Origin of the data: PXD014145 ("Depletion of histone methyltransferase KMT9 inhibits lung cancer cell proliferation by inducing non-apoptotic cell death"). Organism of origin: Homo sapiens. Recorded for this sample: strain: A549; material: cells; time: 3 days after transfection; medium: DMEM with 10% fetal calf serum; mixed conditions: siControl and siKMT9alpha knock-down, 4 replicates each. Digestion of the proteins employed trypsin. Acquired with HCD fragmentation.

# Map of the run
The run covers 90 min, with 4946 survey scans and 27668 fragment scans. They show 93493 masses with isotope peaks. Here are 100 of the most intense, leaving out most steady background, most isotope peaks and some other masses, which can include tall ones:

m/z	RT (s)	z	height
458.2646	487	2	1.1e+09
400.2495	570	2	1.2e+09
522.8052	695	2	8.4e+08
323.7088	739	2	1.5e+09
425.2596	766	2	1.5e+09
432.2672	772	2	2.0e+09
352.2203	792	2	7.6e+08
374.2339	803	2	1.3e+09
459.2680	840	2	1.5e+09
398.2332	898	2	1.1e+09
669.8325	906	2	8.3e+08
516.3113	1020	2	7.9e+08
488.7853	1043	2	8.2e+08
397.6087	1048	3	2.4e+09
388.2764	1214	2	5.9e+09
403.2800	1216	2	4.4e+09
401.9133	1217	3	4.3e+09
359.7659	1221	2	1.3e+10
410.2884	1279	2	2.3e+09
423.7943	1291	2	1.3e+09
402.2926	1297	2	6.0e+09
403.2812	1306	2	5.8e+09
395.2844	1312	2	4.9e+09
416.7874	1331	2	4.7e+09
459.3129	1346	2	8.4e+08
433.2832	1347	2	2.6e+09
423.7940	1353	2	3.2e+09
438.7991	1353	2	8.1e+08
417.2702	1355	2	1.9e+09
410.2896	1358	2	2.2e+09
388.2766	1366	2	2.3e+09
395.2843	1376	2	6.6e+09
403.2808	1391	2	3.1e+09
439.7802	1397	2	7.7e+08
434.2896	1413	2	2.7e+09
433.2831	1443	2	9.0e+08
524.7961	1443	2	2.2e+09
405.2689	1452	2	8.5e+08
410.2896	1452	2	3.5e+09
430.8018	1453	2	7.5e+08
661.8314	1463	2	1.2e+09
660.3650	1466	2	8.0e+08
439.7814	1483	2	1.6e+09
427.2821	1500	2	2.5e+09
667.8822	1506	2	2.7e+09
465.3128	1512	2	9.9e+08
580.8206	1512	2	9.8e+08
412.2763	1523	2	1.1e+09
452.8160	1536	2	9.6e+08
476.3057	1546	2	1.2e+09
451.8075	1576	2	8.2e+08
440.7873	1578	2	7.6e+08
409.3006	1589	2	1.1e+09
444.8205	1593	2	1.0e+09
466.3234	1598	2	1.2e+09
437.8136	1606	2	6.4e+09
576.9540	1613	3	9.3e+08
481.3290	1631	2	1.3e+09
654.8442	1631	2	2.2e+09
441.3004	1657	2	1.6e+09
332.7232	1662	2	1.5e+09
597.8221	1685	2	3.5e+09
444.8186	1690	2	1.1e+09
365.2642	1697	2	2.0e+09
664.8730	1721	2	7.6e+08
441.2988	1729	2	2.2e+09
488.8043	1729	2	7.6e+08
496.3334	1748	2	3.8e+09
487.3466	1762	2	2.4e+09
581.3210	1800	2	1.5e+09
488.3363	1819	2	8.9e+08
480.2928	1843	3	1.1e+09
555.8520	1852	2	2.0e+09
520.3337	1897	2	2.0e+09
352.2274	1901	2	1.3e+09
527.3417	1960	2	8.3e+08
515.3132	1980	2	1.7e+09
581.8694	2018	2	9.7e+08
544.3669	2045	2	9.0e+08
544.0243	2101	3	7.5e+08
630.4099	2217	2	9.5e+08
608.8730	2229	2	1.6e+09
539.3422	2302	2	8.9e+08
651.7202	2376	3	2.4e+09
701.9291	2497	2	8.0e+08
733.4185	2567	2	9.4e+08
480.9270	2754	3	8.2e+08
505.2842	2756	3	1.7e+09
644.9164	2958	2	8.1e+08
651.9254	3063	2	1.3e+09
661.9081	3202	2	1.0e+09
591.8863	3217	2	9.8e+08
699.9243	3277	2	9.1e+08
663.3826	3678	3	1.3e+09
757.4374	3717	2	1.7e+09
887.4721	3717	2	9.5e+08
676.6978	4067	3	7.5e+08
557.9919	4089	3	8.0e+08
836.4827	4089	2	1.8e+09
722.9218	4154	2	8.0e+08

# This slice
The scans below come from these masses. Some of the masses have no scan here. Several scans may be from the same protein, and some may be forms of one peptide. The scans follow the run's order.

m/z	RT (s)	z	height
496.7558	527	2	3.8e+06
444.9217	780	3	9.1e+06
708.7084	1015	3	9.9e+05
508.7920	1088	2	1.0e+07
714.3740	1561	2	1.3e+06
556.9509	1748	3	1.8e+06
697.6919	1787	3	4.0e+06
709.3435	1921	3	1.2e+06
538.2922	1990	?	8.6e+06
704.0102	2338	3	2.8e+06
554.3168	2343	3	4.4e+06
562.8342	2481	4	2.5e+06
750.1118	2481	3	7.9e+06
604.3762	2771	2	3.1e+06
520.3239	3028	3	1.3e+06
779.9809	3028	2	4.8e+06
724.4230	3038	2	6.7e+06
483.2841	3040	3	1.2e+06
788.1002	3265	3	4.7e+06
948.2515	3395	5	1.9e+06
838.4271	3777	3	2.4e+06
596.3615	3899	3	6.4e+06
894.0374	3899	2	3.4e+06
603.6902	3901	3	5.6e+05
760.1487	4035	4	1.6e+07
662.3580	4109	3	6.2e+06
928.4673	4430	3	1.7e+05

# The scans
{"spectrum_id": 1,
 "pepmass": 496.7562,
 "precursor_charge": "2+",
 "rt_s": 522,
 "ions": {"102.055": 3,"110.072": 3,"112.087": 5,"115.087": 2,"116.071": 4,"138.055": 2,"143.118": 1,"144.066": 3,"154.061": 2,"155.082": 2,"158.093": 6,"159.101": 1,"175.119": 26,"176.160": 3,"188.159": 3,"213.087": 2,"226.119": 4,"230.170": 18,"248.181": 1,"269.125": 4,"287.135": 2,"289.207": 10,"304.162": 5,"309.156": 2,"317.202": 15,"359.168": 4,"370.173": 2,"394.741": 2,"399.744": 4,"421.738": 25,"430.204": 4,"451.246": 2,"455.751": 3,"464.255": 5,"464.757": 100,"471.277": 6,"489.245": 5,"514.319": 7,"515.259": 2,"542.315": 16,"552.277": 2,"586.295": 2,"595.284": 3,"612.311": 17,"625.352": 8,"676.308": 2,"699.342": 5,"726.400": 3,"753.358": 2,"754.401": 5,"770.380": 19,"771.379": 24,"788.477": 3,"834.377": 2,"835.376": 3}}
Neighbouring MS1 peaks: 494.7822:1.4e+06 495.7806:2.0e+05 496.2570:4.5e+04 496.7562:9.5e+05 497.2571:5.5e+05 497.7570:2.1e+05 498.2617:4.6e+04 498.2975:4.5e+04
Matched peaks:
| m/z | ion |
|---|---|
| 175.119 | y1 +R |
| 304.162 | y2 +E |
| 676.308 | y6 |
| 317.202 | b1 +[TMT6plex]-S |
| 471.277 | b3 +PG |
| 542.315 | b4 +A |
| 158.093 | y1-NH3 |
| 287.135 | y2-NH3 |
| 515.259 | y5-CH4SO |
| 612.311 | y6-CH4SO |
| 625.352 | b5-CH4SO |
| 289.207 | a1 |
| 514.319 | a4 |
| 464.757 | precursor-CH4SO²⁺ |
| 226.119 | int. PGA |
| 102.055 | imm(E) |
| 112.087 | imm(R-NH3) |
| 230.170 | intact tag |
ID: [TMT6plex]-SPGAM[Oxidation]ER
Assignment confidence: confident

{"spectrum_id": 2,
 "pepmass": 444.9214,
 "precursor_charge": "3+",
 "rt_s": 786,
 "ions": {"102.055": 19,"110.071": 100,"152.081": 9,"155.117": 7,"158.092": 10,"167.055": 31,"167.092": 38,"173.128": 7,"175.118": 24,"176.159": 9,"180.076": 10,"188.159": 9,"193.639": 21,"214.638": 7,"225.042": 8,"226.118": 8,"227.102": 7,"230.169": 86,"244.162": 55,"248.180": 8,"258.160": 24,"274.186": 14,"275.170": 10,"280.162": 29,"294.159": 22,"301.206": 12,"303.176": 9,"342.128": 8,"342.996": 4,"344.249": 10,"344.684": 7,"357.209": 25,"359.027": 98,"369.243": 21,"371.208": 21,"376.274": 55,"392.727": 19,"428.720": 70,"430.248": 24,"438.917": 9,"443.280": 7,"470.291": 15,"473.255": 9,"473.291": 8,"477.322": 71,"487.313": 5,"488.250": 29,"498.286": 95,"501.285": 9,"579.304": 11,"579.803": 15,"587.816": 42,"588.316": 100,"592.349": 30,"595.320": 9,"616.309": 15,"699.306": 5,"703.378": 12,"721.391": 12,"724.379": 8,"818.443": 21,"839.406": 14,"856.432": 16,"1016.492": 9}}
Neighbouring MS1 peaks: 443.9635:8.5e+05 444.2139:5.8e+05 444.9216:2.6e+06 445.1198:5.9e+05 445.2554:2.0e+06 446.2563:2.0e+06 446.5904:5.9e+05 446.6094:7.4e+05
Matched peaks:
| m/z | ion |
|---|---|
| 376.274 | y1 +K[TMT6plex] |
| 477.322 | y2 +T |
| 592.349 | y3 +D |
| 721.391 | y4 +E |
| 818.443 | y5 +P |
| 193.639 | b1²⁺ +[TMT6plex]-R |
| 258.160 | b2²⁺ +E |
| 371.208 | b4²⁺ +PE |
| 856.432 | b5 +D |
| 428.720 | b5²⁺ |
| 703.378 | y4-H2O |
| 498.286 | b2-NH3 |
| 724.379 | b4-NH3 |
| 839.406 | b5-NH3 |
| 487.313 | a2 |
| 438.917 | precursor-H2O³⁺ |
| 342.128 | int. PED |
| 102.055 | imm(E) |
| 230.169 | intact tag |
ID: [TMT6plex]-REPEDTK[TMT6plex]
Assignment confidence: confident

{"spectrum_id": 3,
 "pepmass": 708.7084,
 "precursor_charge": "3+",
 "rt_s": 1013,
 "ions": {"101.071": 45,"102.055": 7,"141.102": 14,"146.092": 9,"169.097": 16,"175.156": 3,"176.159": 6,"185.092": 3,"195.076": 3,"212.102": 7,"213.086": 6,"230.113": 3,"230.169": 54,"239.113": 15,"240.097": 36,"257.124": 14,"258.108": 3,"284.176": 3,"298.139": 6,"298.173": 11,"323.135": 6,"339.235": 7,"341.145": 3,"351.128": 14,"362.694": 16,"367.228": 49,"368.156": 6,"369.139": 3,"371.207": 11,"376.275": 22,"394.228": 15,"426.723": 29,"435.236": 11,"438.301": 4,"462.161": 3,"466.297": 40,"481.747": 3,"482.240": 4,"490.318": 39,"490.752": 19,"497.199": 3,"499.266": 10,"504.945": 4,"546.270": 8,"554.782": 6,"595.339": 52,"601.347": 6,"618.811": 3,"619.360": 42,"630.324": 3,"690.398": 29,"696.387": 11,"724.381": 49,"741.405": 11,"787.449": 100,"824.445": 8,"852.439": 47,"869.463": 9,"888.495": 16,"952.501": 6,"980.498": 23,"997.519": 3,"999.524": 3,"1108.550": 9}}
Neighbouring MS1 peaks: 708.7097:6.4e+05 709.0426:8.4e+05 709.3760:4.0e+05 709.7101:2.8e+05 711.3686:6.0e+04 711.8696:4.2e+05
Matched peaks:
| m/z | ion |
|---|---|
| 376.275 | y1 +K[TMT6plex] |
| 490.318 | y2 +N |
| 619.360 | y3 +E |
| 690.398 | y4 +A |
| 787.449 | y5 +P |
| 394.228 | y5²⁺ |
| 888.495 | y6 +T |
| 367.228 | b1 +[TMT6plex]-H |
| 466.297 | b2 +V |
| 595.339 | b3 +E |
| 298.173 | b3²⁺ |
| 724.381 | b4 +E |
| 362.694 | b4²⁺ |
| 852.439 | b5 +Q |
| 426.723 | b5²⁺ |
| 980.498 | b6 +Q |
| 490.752 | b6²⁺ |
| 1108.550 | b7 +Q |
| 554.782 | b7²⁺ |
| 618.811 | b8²⁺ +Q |
| 601.347 | y3-H2O |
| 999.524 | y7-NH3 |
| 481.747 | b6-H2O²⁺ |
| 482.240 | b6-NH3²⁺ |
| 546.270 | b7-NH3²⁺ |
| 339.235 | a1 |
| 438.301 | a2 |
| 696.387 | a4 |
| 824.445 | a5 |
| 952.501 | a6 |
| 141.102 | int. PA-CO |
| 169.097 | int. PA |
| 212.102 | int. QT-H2O |
| 230.113 | int. QT |
| 240.097 | int. EQ-H2O |
| 257.124 | int. QQ |
| 258.108 | int. EQ |
| 298.139 | int. PAE |
| 101.071 | imm(Q) |
| 102.055 | imm(E) |
| 230.169 | intact tag |
ID: [TMT6plex]-HVEEQQQQTPAENK[TMT6plex]
Assignment confidence: confident

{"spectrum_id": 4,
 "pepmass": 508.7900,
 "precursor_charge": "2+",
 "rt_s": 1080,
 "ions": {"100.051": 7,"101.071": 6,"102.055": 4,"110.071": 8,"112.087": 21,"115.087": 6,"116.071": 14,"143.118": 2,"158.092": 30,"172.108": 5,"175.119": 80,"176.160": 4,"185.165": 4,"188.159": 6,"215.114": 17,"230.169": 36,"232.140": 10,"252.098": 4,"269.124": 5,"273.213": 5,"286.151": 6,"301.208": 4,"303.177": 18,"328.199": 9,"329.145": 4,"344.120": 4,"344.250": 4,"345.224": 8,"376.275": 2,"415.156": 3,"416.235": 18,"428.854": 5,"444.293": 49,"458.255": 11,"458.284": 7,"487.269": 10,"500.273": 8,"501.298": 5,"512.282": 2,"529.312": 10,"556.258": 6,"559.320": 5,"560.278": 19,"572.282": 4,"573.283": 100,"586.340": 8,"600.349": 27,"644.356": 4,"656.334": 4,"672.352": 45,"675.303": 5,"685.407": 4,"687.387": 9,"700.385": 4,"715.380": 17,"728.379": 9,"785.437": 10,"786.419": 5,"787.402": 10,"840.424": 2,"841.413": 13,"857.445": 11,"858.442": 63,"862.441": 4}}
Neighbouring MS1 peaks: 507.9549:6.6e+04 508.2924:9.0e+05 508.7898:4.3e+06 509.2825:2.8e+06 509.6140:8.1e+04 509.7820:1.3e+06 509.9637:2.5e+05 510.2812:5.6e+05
Matched peaks:
| m/z | ion |
|---|---|
| 175.119 | y1 +R |
| 232.140 | y2 +G |
| 345.224 | y3 +I |
| 444.293 | y4 +V |
| 559.320 | y5 +D |
| 458.255 | b2 +[TMT6plex]-NN |
| 573.283 | b3 +D |
| 672.352 | b4 +V |
| 785.437 | b5 +I |
| 158.092 | y1-NH3 |
| 215.114 | y2-NH3 |
| 328.199 | y3-NH3 |
| 656.334 | y6-NH3 |
| 556.258 | b3-NH3 |
| 644.356 | a4 |
| 500.273 | precursor-NH3²⁺ |
| 329.145 | int. NDV |
| 112.087 | imm(R-NH3) |
| 230.169 | intact tag |
ID: [TMT6plex]-NNDVIGR
Assignment confidence: confident

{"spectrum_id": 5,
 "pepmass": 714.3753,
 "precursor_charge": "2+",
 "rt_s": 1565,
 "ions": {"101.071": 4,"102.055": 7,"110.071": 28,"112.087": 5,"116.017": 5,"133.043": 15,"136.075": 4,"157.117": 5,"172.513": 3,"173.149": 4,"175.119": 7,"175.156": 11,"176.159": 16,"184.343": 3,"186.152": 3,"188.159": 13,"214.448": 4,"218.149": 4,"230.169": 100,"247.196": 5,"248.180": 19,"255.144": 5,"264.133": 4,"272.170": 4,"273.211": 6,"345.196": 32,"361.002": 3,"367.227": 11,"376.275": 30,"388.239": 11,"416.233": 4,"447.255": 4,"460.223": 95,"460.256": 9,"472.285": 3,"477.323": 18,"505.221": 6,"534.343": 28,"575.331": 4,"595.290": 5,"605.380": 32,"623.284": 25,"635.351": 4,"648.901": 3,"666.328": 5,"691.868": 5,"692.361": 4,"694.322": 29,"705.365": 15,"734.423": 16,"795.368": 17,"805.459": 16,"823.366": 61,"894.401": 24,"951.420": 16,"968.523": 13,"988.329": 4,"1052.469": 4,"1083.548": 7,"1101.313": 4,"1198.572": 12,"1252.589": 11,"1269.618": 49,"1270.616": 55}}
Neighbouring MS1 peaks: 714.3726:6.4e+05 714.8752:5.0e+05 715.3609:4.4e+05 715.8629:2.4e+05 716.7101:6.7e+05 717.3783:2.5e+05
Matched peaks:
| m/z | ion |
|---|---|
| 376.275 | y1 +K[TMT6plex] |
| 477.323 | y2 +T |
| 534.343 | y3 +G |
| 605.380 | y4 +A |
| 734.423 | y5 +E |
| 805.459 | y6 +A |
| 968.523 | y7 +Y |
| 1083.548 | y8 +D |
| 345.196 | b1 +[TMT6plex]-D |
| 460.223 | b2 +D |
| 623.284 | b3 +Y |
| 694.322 | b4 +A |
| 823.366 | b5 +E |
| 894.401 | b6 +A |
| 951.420 | b7 +G |
| 1052.469 | b8 +T |
| 595.290 | a3 |
| 666.328 | a4 |
| 795.368 | a5 |
| 705.365 | precursor-H2O²⁺ |
| 102.055 | imm(E) |
| 136.075 | imm(Y) |
| 230.169 | intact tag |
ID: [TMT6plex]-DDYAEAGTK[TMT6plex]
Assignment confidence: confident

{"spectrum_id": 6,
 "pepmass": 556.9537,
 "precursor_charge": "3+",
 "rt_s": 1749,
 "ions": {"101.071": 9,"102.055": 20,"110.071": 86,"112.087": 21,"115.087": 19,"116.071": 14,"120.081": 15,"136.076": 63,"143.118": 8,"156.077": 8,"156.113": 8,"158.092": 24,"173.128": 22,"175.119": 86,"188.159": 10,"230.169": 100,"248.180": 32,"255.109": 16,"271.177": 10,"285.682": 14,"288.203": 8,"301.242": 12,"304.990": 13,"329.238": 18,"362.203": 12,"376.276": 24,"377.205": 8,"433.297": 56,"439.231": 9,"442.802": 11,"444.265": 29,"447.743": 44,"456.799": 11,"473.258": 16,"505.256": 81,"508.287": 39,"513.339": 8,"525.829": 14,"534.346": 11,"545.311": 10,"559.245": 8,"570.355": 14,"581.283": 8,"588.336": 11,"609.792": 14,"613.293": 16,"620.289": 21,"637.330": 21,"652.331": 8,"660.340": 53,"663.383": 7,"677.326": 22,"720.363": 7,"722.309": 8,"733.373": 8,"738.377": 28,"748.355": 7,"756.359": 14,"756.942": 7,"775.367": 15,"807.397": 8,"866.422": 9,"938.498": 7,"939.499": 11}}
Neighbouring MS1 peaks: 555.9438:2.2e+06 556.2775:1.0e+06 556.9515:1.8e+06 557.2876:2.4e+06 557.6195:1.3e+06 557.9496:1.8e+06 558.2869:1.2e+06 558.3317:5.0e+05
Matched peaks:
| m/z | ion |
|---|---|
| 175.119 | y1 +R |
| 288.203 | y2 +L |
| 508.287 | y4 +GY |
| 637.330 | y5 +E |
| 738.377 | y6 +T |
| 447.743 | y7²⁺ +R |
| 505.256 | y8²⁺ +D |
| 613.293 | y10²⁺ +TD |
| 329.238 | b1 +[TMT6plex]-V |
| 444.265 | b2 +D |
| 545.311 | b3 +T |
| 660.340 | b4 +D |
| 775.367 | b5 +D |
| 581.283 | b8²⁺ +RTE |
| 609.792 | b9²⁺ +G |
| 158.092 | y1-NH3 |
| 271.177 | y2-NH3 |
| 720.363 | y6-H2O |
| 439.231 | y7-NH3²⁺ |
| 301.242 | a1 |
| 102.055 | imm(E) |
| 112.087 | imm(R-NH3) |
| 136.076 | imm(Y) |
| 230.169 | intact tag |
ID: [TMT6plex]-VDTDDRTEGYLR
Assignment confidence: confident
Probable second peptide in the scan: [TMT6plex]-GDAM[Oxidation]IM[Oxidation]EETGK[TMT6plex] (3+, m/z 557.95): y1 376.276, y2 433.297, b3 473.258, y3 534.346, b4 620.289, y4 663.383, b5 733.373

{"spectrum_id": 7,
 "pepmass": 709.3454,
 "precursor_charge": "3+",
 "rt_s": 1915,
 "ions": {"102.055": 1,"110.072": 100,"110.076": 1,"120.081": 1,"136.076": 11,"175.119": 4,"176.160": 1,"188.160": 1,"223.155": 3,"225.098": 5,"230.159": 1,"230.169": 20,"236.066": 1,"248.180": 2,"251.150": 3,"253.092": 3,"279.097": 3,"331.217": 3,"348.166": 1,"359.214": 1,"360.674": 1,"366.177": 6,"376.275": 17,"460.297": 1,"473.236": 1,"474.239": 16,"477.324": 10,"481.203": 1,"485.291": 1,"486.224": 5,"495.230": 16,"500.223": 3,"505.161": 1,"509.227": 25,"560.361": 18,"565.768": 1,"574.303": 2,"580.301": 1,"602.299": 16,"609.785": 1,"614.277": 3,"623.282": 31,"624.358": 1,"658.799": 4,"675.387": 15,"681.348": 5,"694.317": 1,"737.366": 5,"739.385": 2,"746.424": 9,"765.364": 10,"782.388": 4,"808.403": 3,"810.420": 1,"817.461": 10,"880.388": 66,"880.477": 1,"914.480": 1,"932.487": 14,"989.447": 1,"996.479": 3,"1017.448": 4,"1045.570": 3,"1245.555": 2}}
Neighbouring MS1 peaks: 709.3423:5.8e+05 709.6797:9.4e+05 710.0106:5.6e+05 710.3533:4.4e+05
Matched peaks:
| m/z | ion |
|---|---|
| 376.275 | y1 +K[TMT6plex] |
| 477.324 | y2 +T |
| 624.358 | y3 +M[Oxidation] |
| 739.385 | y4 +D |
| 810.420 | y5 +A |
| 996.479 | y7 +DA |
| 359.214 | b1 +[TMT6plex]-E |
| 474.239 | b2 +D |
| 602.299 | b3 +Q |
| 765.364 | b4 +Y |
| 880.388 | b5 +D |
| 1017.448 | b6 +H |
| 509.227 | b6²⁺ |
| 565.768 | b7²⁺ +L |
| 1245.555 | b8 +D |
| 623.282 | b8²⁺ |
| 658.799 | b9²⁺ +A |
| 694.317 | b10²⁺ +A |
| 460.297 | y2-NH3 |
| 230.159 | y2-H2O²⁺ |
| 560.361 | y3-CH4SO |
| 675.387 | y4-CH4SO |
| 746.424 | y5-CH4SO |
| 817.461 | y6-CH4SO |
| 932.487 | y7-CH4SO |
| 1045.570 | y8-CH4SO |
| 500.223 | b6-H2O²⁺ |
| 614.277 | b8-H2O²⁺ |
| 331.217 | a1 |
| 574.303 | a3 |
| 737.366 | a4 |
| 989.447 | a6 |
| 223.155 | int. HL-CO |
| 225.098 | int. DH-CO |
| 251.150 | int. HL |
| 253.092 | int. DH |
| 279.097 | int. YD |
| 366.177 | int. DHL |
| 481.203 | int. DHLD |
| 102.055 | imm(E) |
| 110.072 | imm(H) |
| 136.076 | imm(Y) |
| 230.169 | intact tag |
ID: [TMT6plex]-EDQYDHLDAADM[Oxidation]TK[TMT6plex]
Assignment confidence: confident

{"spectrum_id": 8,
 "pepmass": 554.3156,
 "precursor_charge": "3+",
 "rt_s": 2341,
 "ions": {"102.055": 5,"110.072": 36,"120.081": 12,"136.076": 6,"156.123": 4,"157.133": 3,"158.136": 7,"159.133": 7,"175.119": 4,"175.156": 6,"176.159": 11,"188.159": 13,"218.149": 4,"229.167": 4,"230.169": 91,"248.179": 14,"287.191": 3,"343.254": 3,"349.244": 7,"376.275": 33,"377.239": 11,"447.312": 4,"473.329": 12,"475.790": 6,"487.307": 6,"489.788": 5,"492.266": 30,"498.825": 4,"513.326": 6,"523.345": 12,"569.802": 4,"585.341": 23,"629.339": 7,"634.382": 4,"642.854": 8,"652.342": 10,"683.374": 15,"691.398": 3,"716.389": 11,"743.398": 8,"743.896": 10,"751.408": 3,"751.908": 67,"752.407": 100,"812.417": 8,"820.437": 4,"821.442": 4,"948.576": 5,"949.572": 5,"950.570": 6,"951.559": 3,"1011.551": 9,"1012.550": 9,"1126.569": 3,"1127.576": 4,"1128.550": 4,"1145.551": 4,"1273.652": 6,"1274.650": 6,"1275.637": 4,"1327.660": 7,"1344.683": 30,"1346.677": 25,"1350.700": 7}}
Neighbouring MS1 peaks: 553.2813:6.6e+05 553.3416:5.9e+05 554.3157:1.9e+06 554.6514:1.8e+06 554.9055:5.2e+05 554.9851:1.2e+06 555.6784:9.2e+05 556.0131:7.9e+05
Matched peaks:
| m/z | ion |
|---|---|
| 376.275 | y1 +K[TMT6plex] |
| 523.345 | y2 +F |
| 683.374 | y3 +C[Carbamidomethyl] |
| 812.417 | y4 +E |
| 585.341 | y5²⁺ +K[TMT6plex] |
| 642.854 | y6²⁺ +D |
| 377.239 | b1 +[TMT6plex]-F |
| 492.266 | b2 +D |
| 489.788 | b4²⁺ +K[TMT6plex]E |
| 569.802 | b5²⁺ +C[Carbamidomethyl] |
| 349.244 | a1 |
| 102.055 | imm(E) |
| 120.081 | imm(F) |
| 230.169 | intact tag |
ID: [TMT6plex]-FDK[TMT6plex]EC[Carbamidomethyl]FK[TMT6plex]
Assignment confidence: confident

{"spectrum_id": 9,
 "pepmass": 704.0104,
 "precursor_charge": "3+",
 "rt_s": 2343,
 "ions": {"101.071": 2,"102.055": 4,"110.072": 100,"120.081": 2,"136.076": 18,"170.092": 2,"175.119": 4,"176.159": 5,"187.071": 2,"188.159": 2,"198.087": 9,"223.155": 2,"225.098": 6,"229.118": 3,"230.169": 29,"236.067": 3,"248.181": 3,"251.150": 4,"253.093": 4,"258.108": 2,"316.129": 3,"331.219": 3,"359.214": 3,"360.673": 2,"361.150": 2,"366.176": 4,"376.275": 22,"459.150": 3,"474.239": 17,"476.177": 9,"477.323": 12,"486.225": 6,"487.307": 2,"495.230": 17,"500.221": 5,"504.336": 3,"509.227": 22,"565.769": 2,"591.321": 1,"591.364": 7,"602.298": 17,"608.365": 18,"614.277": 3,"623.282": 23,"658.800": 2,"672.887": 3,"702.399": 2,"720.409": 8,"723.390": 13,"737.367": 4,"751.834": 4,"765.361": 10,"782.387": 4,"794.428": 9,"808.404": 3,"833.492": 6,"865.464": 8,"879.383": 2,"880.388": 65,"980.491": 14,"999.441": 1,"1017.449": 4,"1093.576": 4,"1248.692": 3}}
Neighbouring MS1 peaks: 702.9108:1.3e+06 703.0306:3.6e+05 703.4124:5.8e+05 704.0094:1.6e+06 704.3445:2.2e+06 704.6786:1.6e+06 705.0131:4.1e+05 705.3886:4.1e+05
Against scan 7, this peptide measures about 16.01 Da lighter. Recurring here: that scan's b5, b6, b6²⁺, b7²⁺, b8²⁺, b9²⁺, y1 and y2. Shifted by that mass: scan 7's y3 to 608.365, y4 to 723.390, y5 to 794.428, y7 to 980.491.
Matched peaks:
| m/z | ion |
|---|---|
| 376.275 | y1 +K[TMT6plex] |
| 477.323 | y2 +T |
| 608.365 | y3 +M |
| 723.390 | y4 +D |
| 794.428 | y5 +A |
| 865.464 | y6 +A |
| 980.491 | y7 +D |
| 1093.576 | y8 +L |
| 359.214 | b1 +[TMT6plex]-E |
| 474.239 | b2 +D |
| 602.298 | b3 +Q |
| 765.361 | b4 +Y |
| 880.388 | b5 +D |
| 1017.449 | b6 +H |
| 509.227 | b6²⁺ |
| 565.769 | b7²⁺ +L |
| 623.282 | b8²⁺ +D |
| 658.800 | b9²⁺ +A |
| 751.834 | b11²⁺ +AD |
| 999.441 | b6-H2O |
| 500.221 | b6-H2O²⁺ |
| 614.277 | b8-H2O²⁺ |
| 331.219 | a1 |
| 737.367 | a4 |
| 187.071 | int. DA |
| 223.155 | int. HL-CO |
| 225.098 | int. DH-CO |
| 229.118 | int. LD |
| 251.150 | int. HL |
| 253.093 | int. DH |
| 258.108 | int. DAA |
| 366.176 | int. DHL |
| 101.071 | imm(Q) |
| 102.055 | imm(E) |
| 110.072 | imm(H) |
| 136.076 | imm(Y) |
| 230.169 | intact tag |
ID: [TMT6plex]-EDQYDHLDAADMTK[TMT6plex]
Assignment confidence: confident

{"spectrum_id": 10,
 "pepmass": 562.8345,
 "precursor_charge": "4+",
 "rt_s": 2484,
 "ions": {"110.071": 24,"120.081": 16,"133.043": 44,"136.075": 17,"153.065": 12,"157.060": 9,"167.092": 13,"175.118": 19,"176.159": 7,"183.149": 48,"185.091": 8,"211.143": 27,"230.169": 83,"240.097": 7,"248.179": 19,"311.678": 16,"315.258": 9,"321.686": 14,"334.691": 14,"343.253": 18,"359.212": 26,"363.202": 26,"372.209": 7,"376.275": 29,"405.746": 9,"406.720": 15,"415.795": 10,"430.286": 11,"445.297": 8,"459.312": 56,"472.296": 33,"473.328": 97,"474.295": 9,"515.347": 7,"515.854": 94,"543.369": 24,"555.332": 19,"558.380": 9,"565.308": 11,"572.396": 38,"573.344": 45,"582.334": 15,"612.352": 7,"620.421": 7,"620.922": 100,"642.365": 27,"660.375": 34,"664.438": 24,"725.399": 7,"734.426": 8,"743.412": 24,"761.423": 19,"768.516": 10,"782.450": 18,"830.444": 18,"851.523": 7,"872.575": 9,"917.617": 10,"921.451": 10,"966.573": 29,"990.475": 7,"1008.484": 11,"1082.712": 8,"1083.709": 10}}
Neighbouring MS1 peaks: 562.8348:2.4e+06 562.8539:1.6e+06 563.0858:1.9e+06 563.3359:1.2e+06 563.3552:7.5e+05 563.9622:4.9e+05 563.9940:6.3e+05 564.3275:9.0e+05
Matched peaks:
| m/z | ion |
|---|---|
| 376.275 | y1 +K[TMT6plex] |
| 473.328 | y2 +P |
| 415.795 | y3²⁺ +K[TMT6plex] |
| 917.617 | y4 +S |
| 459.312 | y4²⁺ |
| 515.854 | y5²⁺ +I |
| 572.396 | y6²⁺ +I |
| 620.922 | y7²⁺ +P |
| 664.438 | y8²⁺ +S |
| 359.212 | b1 +[TMT6plex]-E |
| 472.296 | b2 +L |
| 573.344 | b3 +T |
| 660.375 | b4 +S |
| 761.423 | b5 +T |
| 921.451 | b6 +C[Carbamidomethyl] |
| 1008.484 | b7 +S |
| 555.332 | b3-H2O |
| 642.365 | b4-H2O |
| 743.412 | b5-H2O |
| 990.475 | b7-H2O |
| 183.149 | int. PI-CO |
| 185.091 | int. SP |
| 211.143 | int. PI |
| 445.297 | int. SK[TMT6plex] |
| 558.380 | int. ISK[TMT6plex] |
| 768.516 | int. PIISK[TMT6plex] |
| 133.043 | imm(C(cam)) |
| 230.169 | intact tag |
ID: [TMT6plex]-ELTSTC[Carbamidomethyl]SPIISK[TMT6plex]PK[TMT6plex]
Assignment confidence: confident

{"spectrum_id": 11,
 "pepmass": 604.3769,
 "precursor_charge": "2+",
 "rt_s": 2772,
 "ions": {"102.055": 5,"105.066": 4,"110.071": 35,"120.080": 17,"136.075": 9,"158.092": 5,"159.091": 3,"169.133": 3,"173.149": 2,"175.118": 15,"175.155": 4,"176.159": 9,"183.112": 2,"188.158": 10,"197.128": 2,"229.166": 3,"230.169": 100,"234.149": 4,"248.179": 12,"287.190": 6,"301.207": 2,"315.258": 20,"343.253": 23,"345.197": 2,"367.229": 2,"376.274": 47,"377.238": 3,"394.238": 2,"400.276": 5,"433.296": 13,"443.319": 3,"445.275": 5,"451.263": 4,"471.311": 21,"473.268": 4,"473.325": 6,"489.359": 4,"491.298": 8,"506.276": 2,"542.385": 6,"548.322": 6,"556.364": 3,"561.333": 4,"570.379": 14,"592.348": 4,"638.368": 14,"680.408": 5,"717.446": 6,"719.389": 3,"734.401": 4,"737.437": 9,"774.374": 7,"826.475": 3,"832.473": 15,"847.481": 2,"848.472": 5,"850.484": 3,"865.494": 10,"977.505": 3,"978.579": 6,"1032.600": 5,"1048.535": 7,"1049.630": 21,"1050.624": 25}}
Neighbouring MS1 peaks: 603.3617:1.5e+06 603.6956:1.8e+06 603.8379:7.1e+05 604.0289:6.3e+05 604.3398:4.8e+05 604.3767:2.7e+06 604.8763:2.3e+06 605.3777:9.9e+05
Matched peaks:
| m/z | ion |
|---|---|
| 376.274 | y1 +K[TMT6plex] |
| 491.298 | y2 +D |
| 638.368 | y3 +F |
| 737.437 | y4 +V |
| 865.494 | y6 +GA |
| 343.253 | b1 +[TMT6plex]-L |
| 400.276 | b2 +G |
| 471.311 | b3 +A |
| 570.379 | b4 +V |
| 717.446 | b5 +F |
| 832.473 | b6 +D |
| 847.481 | y6-H2O |
| 848.472 | y6-NH3 |
| 315.258 | a1 |
| 443.319 | a3 |
| 542.385 | a4 |
| 120.080 | imm(F) |
| 230.169 | intact tag |
ID: [TMT6plex]-LGAVFDK[TMT6plex]
Assignment confidence: confident

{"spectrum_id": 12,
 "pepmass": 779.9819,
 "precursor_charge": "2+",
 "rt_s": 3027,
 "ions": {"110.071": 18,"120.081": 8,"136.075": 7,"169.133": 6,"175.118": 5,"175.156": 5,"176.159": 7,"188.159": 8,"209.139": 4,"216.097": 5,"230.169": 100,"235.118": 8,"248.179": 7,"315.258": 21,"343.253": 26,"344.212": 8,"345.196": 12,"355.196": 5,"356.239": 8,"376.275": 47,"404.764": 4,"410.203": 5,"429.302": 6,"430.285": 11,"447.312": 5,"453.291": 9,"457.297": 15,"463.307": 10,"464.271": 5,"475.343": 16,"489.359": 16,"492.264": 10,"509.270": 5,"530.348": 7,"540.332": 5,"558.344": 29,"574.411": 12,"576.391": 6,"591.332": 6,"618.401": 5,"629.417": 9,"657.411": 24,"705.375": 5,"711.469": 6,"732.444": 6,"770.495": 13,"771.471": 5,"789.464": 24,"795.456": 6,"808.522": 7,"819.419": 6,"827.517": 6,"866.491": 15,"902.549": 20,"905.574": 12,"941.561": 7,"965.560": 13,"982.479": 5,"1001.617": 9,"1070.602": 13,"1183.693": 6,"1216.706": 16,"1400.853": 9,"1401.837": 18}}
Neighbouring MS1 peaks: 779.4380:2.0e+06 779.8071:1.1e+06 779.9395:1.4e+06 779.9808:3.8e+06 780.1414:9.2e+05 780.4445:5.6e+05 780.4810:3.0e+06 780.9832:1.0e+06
Matched peaks:
| m/z | ion |
|---|---|
| 376.275 | y1 +K[TMT6plex] |
| 489.359 | y2 +I |
| 618.401 | y3 +E |
| 732.444 | y4 +N |
| 789.464 | y5 +G |
| 902.549 | y6 +L |
| 1001.617 | y7 +V |
| 1216.706 | y9 +SQ |
| 343.253 | b1 +[TMT6plex]-I |
| 430.285 | b2 +S |
| 558.344 | b3 +Q |
| 657.411 | b4 +V |
| 770.495 | b5 +L |
| 827.517 | b6 +G |
| 941.561 | b7 +N |
| 1070.602 | b8 +E |
| 1183.693 | b9 +I |
| 540.332 | b3-H2O |
| 315.258 | a1 |
| 530.348 | a3 |
| 629.417 | a4 |
| 771.471 | precursor-NH3²⁺ |
| 216.097 | int. SQ |
| 230.169 | intact tag |
ID: [TMT6plex]-ISQVLGNEIK[TMT6plex]
Assignment confidence: confident
Probable second peptide in the scan: [TMT6plex]-DFVNNYLSK[TMT6plex] (2+, m/z 779.44): y2 463.307, b2 492.264, y3 576.391, b3 591.332, b4 705.375, b5 819.419, b6 982.479

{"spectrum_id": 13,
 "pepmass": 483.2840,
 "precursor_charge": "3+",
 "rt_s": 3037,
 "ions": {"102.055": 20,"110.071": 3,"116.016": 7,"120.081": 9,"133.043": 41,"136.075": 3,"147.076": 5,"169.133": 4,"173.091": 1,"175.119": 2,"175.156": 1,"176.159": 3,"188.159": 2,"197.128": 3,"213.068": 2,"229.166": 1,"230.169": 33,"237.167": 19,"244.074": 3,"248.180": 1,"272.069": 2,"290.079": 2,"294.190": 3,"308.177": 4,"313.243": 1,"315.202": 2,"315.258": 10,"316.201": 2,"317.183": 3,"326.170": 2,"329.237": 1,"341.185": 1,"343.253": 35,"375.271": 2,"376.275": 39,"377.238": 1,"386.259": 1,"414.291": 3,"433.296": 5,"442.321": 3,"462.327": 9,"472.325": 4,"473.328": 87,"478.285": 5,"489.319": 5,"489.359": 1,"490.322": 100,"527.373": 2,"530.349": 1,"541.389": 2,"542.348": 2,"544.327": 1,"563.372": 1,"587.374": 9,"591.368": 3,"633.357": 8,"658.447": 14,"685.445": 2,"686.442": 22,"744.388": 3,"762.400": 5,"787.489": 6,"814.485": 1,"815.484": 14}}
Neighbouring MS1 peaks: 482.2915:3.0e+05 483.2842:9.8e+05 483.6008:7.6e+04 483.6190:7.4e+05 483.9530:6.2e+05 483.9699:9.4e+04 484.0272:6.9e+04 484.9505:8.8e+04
Matched peaks:
| m/z | ion |
|---|---|
| 376.275 | y1 +K[TMT6plex] |
| 473.328 | y2 +P |
| 237.167 | y2²⁺ |
| 633.357 | y3 +C[Carbamidomethyl] |
| 317.183 | y3²⁺ |
| 762.400 | y4 +E |
| 343.253 | b1 +[TMT6plex]-L |
| 490.322 | b2 +F |
| 587.374 | b3 +P |
| 686.442 | b4 +V |
| 815.484 | b5 +E |
| 744.388 | y4-H2O |
| 315.258 | a1 |
| 462.327 | a2 |
| 658.447 | a4 |
| 787.489 | a5 |
| 169.133 | int. PV-CO |
| 197.128 | int. PV |
| 272.069 | int. EC[Carbamidomethyl]-H2O |
| 290.079 | int. EC[Carbamidomethyl] |
| 326.170 | int. PVE |
| 102.055 | imm(E) |
| 120.081 | imm(F) |
| 133.043 | imm(C(cam)) |
| 230.169 | intact tag |
ID: [TMT6plex]-LFPVEC[Carbamidomethyl]PK[TMT6plex]
Assignment confidence: confident

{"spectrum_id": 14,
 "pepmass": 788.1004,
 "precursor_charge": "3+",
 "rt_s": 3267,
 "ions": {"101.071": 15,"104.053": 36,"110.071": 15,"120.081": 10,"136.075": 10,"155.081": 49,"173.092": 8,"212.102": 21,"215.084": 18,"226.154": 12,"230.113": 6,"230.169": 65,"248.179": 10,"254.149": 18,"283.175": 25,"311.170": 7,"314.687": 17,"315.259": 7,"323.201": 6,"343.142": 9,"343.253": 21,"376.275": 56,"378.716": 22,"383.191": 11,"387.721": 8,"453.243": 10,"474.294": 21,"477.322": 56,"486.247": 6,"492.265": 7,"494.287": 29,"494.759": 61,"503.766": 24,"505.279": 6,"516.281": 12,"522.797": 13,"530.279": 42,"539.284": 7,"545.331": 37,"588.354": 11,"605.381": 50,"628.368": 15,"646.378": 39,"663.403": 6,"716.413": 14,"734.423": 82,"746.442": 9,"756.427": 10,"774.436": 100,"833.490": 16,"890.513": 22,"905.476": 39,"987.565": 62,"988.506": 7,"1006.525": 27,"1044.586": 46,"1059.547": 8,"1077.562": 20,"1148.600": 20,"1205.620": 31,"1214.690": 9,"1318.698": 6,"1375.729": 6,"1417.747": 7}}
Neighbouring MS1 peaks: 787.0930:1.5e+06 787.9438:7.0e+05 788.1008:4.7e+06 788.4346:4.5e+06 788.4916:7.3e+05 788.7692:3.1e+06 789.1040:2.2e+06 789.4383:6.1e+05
Matched peaks:
| m/z | ion |
|---|---|
| 376.275 | y1 +K[TMT6plex] |
| 477.322 | y2 +T |
| 605.381 | y3 +Q |
| 734.423 | y4 +E |
| 833.490 | y5 +V |
| 890.513 | y6 +G |
| 987.565 | y7 +P |
| 494.287 | y7²⁺ |
| 1044.586 | y8 +G |
| 522.797 | y8²⁺ |
| 1214.690 | y10 +GL |
| 343.253 | b1 +[TMT6plex]-L |
| 474.294 | b2 +M |
| 545.331 | b3 +A |
| 646.378 | b4 +T |
| 774.436 | b5 +Q |
| 905.476 | b6 +M |
| 1006.525 | b7 +T |
| 1077.562 | b8 +A |
| 1148.600 | b9 +A |
| 1205.620 | b10 +G |
| 1318.698 | b11 +L |
| 1375.729 | b12 +G |
| 588.354 | y3-NH3 |
| 716.413 | y4-H2O |
| 628.368 | b4-H2O |
| 756.427 | b5-H2O |
| 988.506 | b7-H2O |
| 1059.547 | b8-H2O |
| 315.259 | a1 |
| 746.442 | a5 |
| 155.081 | int. GP |
| 173.092 | int. AT |
| 212.102 | int. GPG |
| 230.113 | int. TQ |
| 254.149 | int. PGV |
| 311.170 | int. GPGV |
| 383.191 | int. PGVE |
| 101.071 | imm(Q) |
| 104.053 | imm(M) |
| 230.169 | intact tag |
ID: [TMT6plex]-LMATQMTAAGLGPGVEQTK[TMT6plex]
Assignment confidence: confident

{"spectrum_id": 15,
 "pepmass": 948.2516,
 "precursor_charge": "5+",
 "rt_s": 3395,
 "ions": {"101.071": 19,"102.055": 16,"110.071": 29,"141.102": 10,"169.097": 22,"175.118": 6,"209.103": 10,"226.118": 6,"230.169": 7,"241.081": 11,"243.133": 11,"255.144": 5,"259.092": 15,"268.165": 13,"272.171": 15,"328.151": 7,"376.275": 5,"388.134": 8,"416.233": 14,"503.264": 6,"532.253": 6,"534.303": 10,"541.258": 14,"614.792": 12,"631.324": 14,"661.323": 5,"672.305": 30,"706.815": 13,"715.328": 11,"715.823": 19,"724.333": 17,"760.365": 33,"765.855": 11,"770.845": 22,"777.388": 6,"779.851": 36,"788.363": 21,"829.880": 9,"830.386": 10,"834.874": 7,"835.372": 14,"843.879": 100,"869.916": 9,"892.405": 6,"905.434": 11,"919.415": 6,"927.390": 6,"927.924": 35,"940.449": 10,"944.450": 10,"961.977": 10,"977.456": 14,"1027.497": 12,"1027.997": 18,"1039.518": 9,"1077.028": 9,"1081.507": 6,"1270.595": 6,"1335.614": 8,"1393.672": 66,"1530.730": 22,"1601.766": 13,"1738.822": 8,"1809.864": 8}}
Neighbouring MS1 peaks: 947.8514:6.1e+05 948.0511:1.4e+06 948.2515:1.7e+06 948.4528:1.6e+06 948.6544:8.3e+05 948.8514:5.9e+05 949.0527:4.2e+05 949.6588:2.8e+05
Matched peaks:
| m/z | ion |
|---|---|
| 175.118 | y1 +R |
| 272.171 | y2 +P |
| 534.303 | y4 +YV |
| 777.388 | y6 +NE |
| 940.449 | y7 +Y |
| 1039.518 | y8 +V |
| 1393.672 | y11 +PQE |
| 1530.730 | y12 +H |
| 1601.766 | y13 +A |
| 1738.822 | y14 +H |
| 869.916 | y14²⁺ |
| 1809.864 | y15 +A |
| 905.434 | y15²⁺ |
| 961.977 | y16²⁺ +I |
| 1027.497 | y17²⁺ +M |
| 1077.028 | y18²⁺ +V |
| 1270.595 | y21²⁺ +EEE |
| 416.233 | b2 +[TMT6plex]-AD |
| 503.264 | b3 +S |
| 631.324 | b4 +Q |
| 760.365 | b5 +E |
| 944.450 | b7 +PS |
| 1081.507 | b8 +H |
| 541.258 | b8²⁺ |
| 614.792 | b9²⁺ +F |
| 672.305 | b10²⁺ +D |
| 715.823 | b11²⁺ +S |
| 779.851 | b12²⁺ +Q |
| 843.879 | b13²⁺ +Q |
| 892.405 | b14²⁺ +P |
| 927.924 | b15²⁺ +A |
| 977.456 | b16²⁺ +V |
| 255.144 | y2-NH3 |
| 532.253 | b8-H2O²⁺ |
| 706.815 | b11-H2O²⁺ |
| 770.845 | b12-H2O²⁺ |
| 834.874 | b13-H2O²⁺ |
| 835.372 | b13-NH3²⁺ |
| 919.415 | b15-NH3²⁺ |
| 141.102 | int. PA-CO |
| 169.097 | int. PA |
| 209.103 | int. AH |
| 226.118 | int. QP |
| 241.081 | int. EE-H2O |
| 243.133 | int. LE |
| 259.092 | int. EE |
| 268.165 | int. PAV |
| 388.134 | int. EEE |
| 101.071 | imm(Q) |
| 102.055 | imm(E) |
| 110.071 | imm(H) |
| 230.169 | intact tag |
| 1027.997 | y17²⁺ isotope |
ID: [TMT6plex]-ADSQEPSHFDSQQPAVLEEEEVMIAHAHPQEVYNEYVPR as its M+2 isotope
Assignment confidence: confident

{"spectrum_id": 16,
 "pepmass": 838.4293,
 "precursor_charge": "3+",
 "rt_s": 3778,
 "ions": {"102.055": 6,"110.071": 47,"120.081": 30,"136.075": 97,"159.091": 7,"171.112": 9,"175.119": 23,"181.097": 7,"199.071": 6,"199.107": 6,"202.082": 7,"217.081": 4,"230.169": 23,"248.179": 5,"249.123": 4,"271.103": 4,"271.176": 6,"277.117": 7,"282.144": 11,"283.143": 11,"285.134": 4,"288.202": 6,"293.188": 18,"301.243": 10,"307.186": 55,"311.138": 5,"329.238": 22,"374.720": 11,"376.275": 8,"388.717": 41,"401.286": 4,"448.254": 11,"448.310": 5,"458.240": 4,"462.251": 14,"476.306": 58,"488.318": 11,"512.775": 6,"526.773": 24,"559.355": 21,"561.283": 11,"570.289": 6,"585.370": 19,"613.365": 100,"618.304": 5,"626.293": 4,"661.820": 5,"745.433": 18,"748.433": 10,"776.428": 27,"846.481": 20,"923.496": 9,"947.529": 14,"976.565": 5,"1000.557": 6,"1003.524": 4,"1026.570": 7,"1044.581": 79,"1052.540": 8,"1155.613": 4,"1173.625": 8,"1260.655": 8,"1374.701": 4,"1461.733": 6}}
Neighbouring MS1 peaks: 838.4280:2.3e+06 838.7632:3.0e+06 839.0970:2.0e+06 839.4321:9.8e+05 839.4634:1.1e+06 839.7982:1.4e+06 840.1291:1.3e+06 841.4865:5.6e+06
Matched peaks:
| m/z | ion |
|---|---|
| 175.119 | y1 +R |
| 288.202 | y2 +I |
| 401.286 | y3 +I |
| 488.318 | y4 +S |
| 559.355 | y5 +A |
| 745.433 | y6 +W |
| 846.481 | y7 +T |
| 947.529 | y8 +T |
| 1044.581 | y9 +P |
| 1173.625 | y10 +E |
| 1260.655 | y11 +S |
| 1374.701 | y12 +N |
| 1461.733 | y13 +S |
| 329.238 | b1 +[TMT6plex]-V |
| 476.306 | b2 +F |
| 613.365 | b3 +H |
| 307.186 | b3²⁺ |
| 776.428 | b4 +Y |
| 388.717 | b4²⁺ |
| 923.496 | b5 +F |
| 462.251 | b5²⁺ |
| 1052.540 | b6 +E |
| 526.773 | b6²⁺ |
| 570.289 | b7²⁺ +S |
| 271.176 | y2-NH3 |
| 1026.570 | y9-H2O |
| 1155.613 | y10-H2O |
| 561.283 | b7-H2O²⁺ |
| 618.304 | b8-H2O²⁺ |
| 661.820 | b9-H2O²⁺ |
| 301.243 | a1 |
| 448.310 | a2 |
| 585.370 | a3 |
| 748.433 | a4 |
| 171.112 | int. PT-CO |
| 181.097 | int. PT-H2O |
| 199.071 | int. ES-H2O |
| 199.107 | int. PT |
| 202.082 | int. SN |
| 217.081 | int. ES |
| 249.123 | int. FE-CO |
| 277.117 | int. FE |
| 283.143 | int. YF-CO |
| 285.134 | int. FH |
| 311.138 | int. YF |
| 458.240 | int. WASI |
| 102.055 | imm(E) |
| 110.071 | imm(H) |
| 120.081 | imm(F) |
| 136.075 | imm(Y) |
| 159.091 | imm(W) |
| 230.169 | intact tag |
ID: [TMT6plex]-VFHYFESNSEPTTWASIIR
Assignment confidence: confident

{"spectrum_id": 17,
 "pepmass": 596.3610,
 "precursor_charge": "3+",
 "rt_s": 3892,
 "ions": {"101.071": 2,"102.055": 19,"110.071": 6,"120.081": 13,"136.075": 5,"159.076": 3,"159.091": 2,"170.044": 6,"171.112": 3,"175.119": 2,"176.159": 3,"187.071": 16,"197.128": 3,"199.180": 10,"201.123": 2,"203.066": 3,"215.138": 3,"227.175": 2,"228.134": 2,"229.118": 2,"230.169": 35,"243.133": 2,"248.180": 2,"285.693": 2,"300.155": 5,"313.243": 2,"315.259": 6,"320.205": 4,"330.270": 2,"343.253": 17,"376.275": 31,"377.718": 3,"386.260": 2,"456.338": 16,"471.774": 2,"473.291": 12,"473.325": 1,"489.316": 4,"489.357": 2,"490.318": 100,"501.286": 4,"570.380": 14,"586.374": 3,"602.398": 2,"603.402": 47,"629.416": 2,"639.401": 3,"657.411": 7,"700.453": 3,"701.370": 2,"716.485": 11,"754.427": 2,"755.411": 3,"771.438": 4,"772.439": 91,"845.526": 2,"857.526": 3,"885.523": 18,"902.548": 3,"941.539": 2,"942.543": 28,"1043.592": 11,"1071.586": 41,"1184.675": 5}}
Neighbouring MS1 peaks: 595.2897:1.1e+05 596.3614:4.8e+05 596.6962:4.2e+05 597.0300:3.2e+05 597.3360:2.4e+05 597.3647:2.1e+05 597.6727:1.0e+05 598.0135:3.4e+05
Matched peaks:
| m/z | ion |
|---|---|
| 376.275 | y1 +K[TMT6plex] |
| 490.318 | y2 +N |
| 603.402 | y3 +I |
| 716.485 | y4 +L |
| 845.526 | y5 +E |
| 902.548 | y6 +G |
| 343.253 | b1 +[TMT6plex]-L |
| 456.338 | b2 +L |
| 570.380 | b3 +N |
| 657.411 | b4 +S |
| 772.439 | b5 +D |
| 885.523 | b6 +L |
| 942.543 | b7 +G |
| 1071.586 | b8 +E |
| 1184.675 | b9 +L |
| 473.291 | y2-NH3 |
| 586.374 | y3-NH3 |
| 639.401 | b4-H2O |
| 754.427 | b5-H2O |
| 755.411 | b5-NH3 |
| 315.259 | a1 |
| 629.416 | a4 |
| 857.526 | a6 |
| 1043.592 | a8 |
| 159.076 | int. GE-CO |
| 171.112 | int. LG |
| 187.071 | int. GE |
| 199.180 | int. LI-CO |
| 201.123 | int. DL-CO |
| 203.066 | int. SD |
| 215.138 | int. EL-CO |
| 227.175 | int. LI |
| 228.134 | int. LN |
| 229.118 | int. DL |
| 243.133 | int. EL |
| 300.155 | int. LGE |
| 102.055 | imm(E) |
| 230.169 | intact tag |
ID: [TMT6plex]-LLNSDLGELINK[TMT6plex]
Assignment confidence: confident

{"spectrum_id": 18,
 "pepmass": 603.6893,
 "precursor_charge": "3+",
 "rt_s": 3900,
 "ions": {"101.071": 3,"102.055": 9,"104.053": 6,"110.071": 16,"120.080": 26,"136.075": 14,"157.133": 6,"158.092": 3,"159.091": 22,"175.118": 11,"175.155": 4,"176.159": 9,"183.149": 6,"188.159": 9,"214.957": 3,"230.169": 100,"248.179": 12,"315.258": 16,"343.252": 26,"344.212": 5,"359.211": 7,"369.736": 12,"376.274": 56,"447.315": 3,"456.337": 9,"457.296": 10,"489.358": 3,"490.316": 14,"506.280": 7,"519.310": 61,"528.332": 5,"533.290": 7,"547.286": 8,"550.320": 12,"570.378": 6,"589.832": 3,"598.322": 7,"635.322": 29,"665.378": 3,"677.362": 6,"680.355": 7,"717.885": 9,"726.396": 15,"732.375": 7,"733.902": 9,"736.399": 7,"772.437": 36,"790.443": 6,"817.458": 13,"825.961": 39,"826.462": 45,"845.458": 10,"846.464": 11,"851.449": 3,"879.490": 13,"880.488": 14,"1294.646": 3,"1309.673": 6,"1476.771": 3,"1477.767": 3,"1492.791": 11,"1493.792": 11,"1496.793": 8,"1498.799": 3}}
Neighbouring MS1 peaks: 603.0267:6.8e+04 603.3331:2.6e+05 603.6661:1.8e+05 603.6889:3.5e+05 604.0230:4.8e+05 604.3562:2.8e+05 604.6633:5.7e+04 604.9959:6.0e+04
Against scan 17, the neutral mass is about 21.98 Da heavier. The peaks in common include scan 17's b1, b2, b3, b5, y1 and y2.
Matched peaks:
| m/z | ion |
|---|---|
| 376.274 | y1 +K[TMT6plex] |
| 490.316 | y2 +N |
| 519.310 | y7²⁺ |
| 677.362 | y10²⁺ +NSD |
| 733.902 | y11²⁺ +L |
| 343.252 | b1 +[TMT6plex]-L |
| 456.337 | b2 +L |
| 570.378 | b3 +N |
| 772.437 | b5 +SD |
| 315.258 | a1 |
| 230.169 | intact tag |
ID: [TMT6plex]-LLNSDLGELINK[TMT6plex] + a sodium ion in place of a proton (+21.982 Da) (site open)
Assignment confidence: fairly confident

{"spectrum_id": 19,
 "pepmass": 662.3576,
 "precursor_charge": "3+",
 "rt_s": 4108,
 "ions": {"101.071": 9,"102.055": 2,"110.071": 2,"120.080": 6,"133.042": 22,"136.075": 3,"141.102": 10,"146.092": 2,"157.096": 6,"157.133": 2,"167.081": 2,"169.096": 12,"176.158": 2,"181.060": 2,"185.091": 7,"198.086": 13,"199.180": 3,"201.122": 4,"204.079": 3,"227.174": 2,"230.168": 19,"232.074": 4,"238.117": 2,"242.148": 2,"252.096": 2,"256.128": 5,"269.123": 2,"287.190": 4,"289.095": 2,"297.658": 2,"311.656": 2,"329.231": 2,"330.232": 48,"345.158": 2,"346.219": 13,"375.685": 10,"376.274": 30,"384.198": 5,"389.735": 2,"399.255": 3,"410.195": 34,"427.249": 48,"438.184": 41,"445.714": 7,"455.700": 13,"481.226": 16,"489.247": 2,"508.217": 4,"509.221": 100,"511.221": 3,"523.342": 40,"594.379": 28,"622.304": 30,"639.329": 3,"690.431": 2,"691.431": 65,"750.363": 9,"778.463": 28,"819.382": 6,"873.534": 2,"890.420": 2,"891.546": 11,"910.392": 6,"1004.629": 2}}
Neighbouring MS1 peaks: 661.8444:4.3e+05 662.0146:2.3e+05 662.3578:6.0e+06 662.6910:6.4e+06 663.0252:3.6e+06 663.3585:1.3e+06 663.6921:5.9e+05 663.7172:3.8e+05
Matched peaks:
| m/z | ion |
|---|---|
| 376.274 | y1 +K[TMT6plex] |
| 523.342 | y2 +F |
| 594.379 | y3 +A |
| 691.431 | y4 +P |
| 346.219 | y4²⁺ |
| 778.463 | y5 +S |
| 389.735 | y5²⁺ |
| 891.546 | y6 +L |
| 1004.629 | y7 +I |
| 287.190 | b1 +[TMT6plex]-G |
| 438.184 | b2 +C[Trioxidation] |
| 509.221 | b3 +A |
| 622.304 | b4 +L |
| 750.363 | b5 +Q |
| 910.392 | b6 +C[Carbamidomethyl] |
| 873.534 | y6-H2O |
| 481.226 | a3 |
| 141.102 | int. PA-CO |
| 157.096 | int. SP-CO |
| 167.081 | int. SP-H2O |
| 169.096 | int. PA |
| 185.091 | int. SP |
| 199.180 | int. IL-CO |
| 201.122 | int. LS |
| 204.079 | int. C[Carbamidomethyl]A-CO |
| 227.174 | int. IL |
| 232.074 | int. C[Carbamidomethyl]A |
| 238.117 | int. SPA-H2O |
| 242.148 | int. LQ |
| 256.128 | int. SPA |
| 289.095 | int. QC[Carbamidomethyl] |
| 345.158 | int. C[Carbamidomethyl]AI |
| 101.071 | imm(Q) |
| 120.080 | imm(F) |
| 133.042 | imm(C(cam)) |
| 230.168 | intact tag |
ID: [TMT6plex]-GC[Trioxidation]ALQC[Carbamidomethyl]AILSPAFK[TMT6plex]
Assignment confidence: fairly confident

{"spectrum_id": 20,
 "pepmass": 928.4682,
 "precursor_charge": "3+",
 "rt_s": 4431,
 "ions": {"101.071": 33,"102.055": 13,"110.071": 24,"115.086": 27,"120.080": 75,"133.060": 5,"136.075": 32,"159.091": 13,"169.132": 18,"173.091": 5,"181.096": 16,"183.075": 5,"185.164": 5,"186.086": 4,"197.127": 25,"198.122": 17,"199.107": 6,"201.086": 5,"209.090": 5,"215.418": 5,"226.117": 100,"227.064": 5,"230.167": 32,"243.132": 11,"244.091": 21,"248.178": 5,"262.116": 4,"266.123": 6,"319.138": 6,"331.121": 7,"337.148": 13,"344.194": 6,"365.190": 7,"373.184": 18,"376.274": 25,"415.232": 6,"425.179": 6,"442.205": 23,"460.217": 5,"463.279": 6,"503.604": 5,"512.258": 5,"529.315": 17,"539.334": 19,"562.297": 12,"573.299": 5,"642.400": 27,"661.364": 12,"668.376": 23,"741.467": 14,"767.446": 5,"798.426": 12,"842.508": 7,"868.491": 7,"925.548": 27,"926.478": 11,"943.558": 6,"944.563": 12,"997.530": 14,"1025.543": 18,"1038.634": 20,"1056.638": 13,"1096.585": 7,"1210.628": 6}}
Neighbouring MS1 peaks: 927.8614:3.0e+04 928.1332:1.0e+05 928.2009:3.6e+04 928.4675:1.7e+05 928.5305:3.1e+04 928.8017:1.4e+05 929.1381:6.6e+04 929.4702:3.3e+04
Matched peaks: nothing assigned
ID: no confident match

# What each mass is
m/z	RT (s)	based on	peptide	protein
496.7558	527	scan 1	[TMT6plex]-SPGAM[Oxidation]ER	PTK2
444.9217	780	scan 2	[TMT6plex]-REPEDTK[TMT6plex]	PPWD1
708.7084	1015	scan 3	[TMT6plex]-HVEEQQQQTPAENK[TMT6plex]	HSPA4
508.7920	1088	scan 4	[TMT6plex]-NNDVIGR	PTK2
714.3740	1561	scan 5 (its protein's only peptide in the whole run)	[TMT6plex]-DDYAEAGTK[TMT6plex]	FLRT3 (rests on one peptide)
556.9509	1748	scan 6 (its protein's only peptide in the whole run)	[TMT6plex]-VDTDDRTEGYLR	SLC39A6 (rests on one peptide)
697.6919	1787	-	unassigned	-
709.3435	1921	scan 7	[TMT6plex]-EDQYDHLDAADM[Oxidation]TK[TMT6plex]	HSPA4
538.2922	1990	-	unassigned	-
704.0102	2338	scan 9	[TMT6plex]-EDQYDHLDAADMTK[TMT6plex]	HSPA4
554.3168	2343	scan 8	[TMT6plex]-FDK[TMT6plex]EC[Carbamidomethyl]FK[TMT6plex]	PTK2
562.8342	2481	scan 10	[TMT6plex]-ELTSTC[Carbamidomethyl]SPIISK[TMT6plex]PK[TMT6plex]	HSPA4
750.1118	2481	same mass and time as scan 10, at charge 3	[TMT6plex]-ELTSTC[Carbamidomethyl]SPIISK[TMT6plex]PK[TMT6plex]	HSPA4
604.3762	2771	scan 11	[TMT6plex]-LGAVFDK[TMT6plex]	SYMPK
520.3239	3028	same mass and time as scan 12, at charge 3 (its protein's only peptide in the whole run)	[TMT6plex]-ISQVLGNEIK[TMT6plex]	TP53I11 (rests on one peptide)
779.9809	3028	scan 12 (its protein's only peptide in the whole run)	[TMT6plex]-ISQVLGNEIK[TMT6plex]	TP53I11 (rests on one peptide)
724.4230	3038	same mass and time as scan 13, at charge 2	[TMT6plex]-LFPVEC[Carbamidomethyl]PK[TMT6plex]	PPWD1
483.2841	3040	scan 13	[TMT6plex]-LFPVEC[Carbamidomethyl]PK[TMT6plex]	PPWD1
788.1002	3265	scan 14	[TMT6plex]-LMATQMTAAGLGPGVEQTK[TMT6plex]	SYMPK
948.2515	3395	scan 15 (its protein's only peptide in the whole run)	[TMT6plex]-ADSQEPSHFDSQQPAVLEEEEVMIAHAHPQEVYNEYVPR as its M+2 isotope	SLC39A6 (rests on one peptide)
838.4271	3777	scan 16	[TMT6plex]-VFHYFESNSEPTTWASIIR	PTK2
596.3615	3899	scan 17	[TMT6plex]-LLNSDLGELINK[TMT6plex]	PTK2
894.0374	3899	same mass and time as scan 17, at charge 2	[TMT6plex]-LLNSDLGELINK[TMT6plex]	PTK2
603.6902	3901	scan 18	[TMT6plex]-LLNSDLGELINK[TMT6plex] + a sodium ion in place of a proton (+21.982 Da) (site open)	PTK2
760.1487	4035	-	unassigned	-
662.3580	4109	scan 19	[TMT6plex]-GC[Trioxidation]ALQC[Carbamidomethyl]AILSPAFK[TMT6plex]	HSPA4 (or a close relative)
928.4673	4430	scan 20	unassigned	-

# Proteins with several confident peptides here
- Scans 1, 4, 8, 16, 17 and 18: 5 peptides of Focal adhesion kinase 1 (PTK2, Q05397). These scans cover residues 29-35, 39-57, 253-259, 628-634 and 989-1000 of its 1052 residues.
- Scans 2 and 13: 2 peptides of Peptidylprolyl isomerase domain and WD repeat-containing protein 1 (PPWD1, Q96BP3). These scans cover residues 454-460 and 507-514 of its 646 residues.
- Scans 3, 7, 9, 10 and 19: 4 peptides of Heat shock 70 kDa protein 4 (HSPA4, P34932). These scans cover residues 375-388, 530-543, 720-733 and 774-787 of its 840 residues. 1 of the peptides could also come from a close relative.
- Scans 6 and 15: 2 peptides of Zinc transporter ZIP6 (SLC39A6, Q13433). These scans cover residues 484-534 of its 755 residues.
- Scans 11 and 14: 2 peptides of Symplekin (SYMPK, Q92797). These scans cover residues 452-470 and 1061-1067 of its 1274 residues.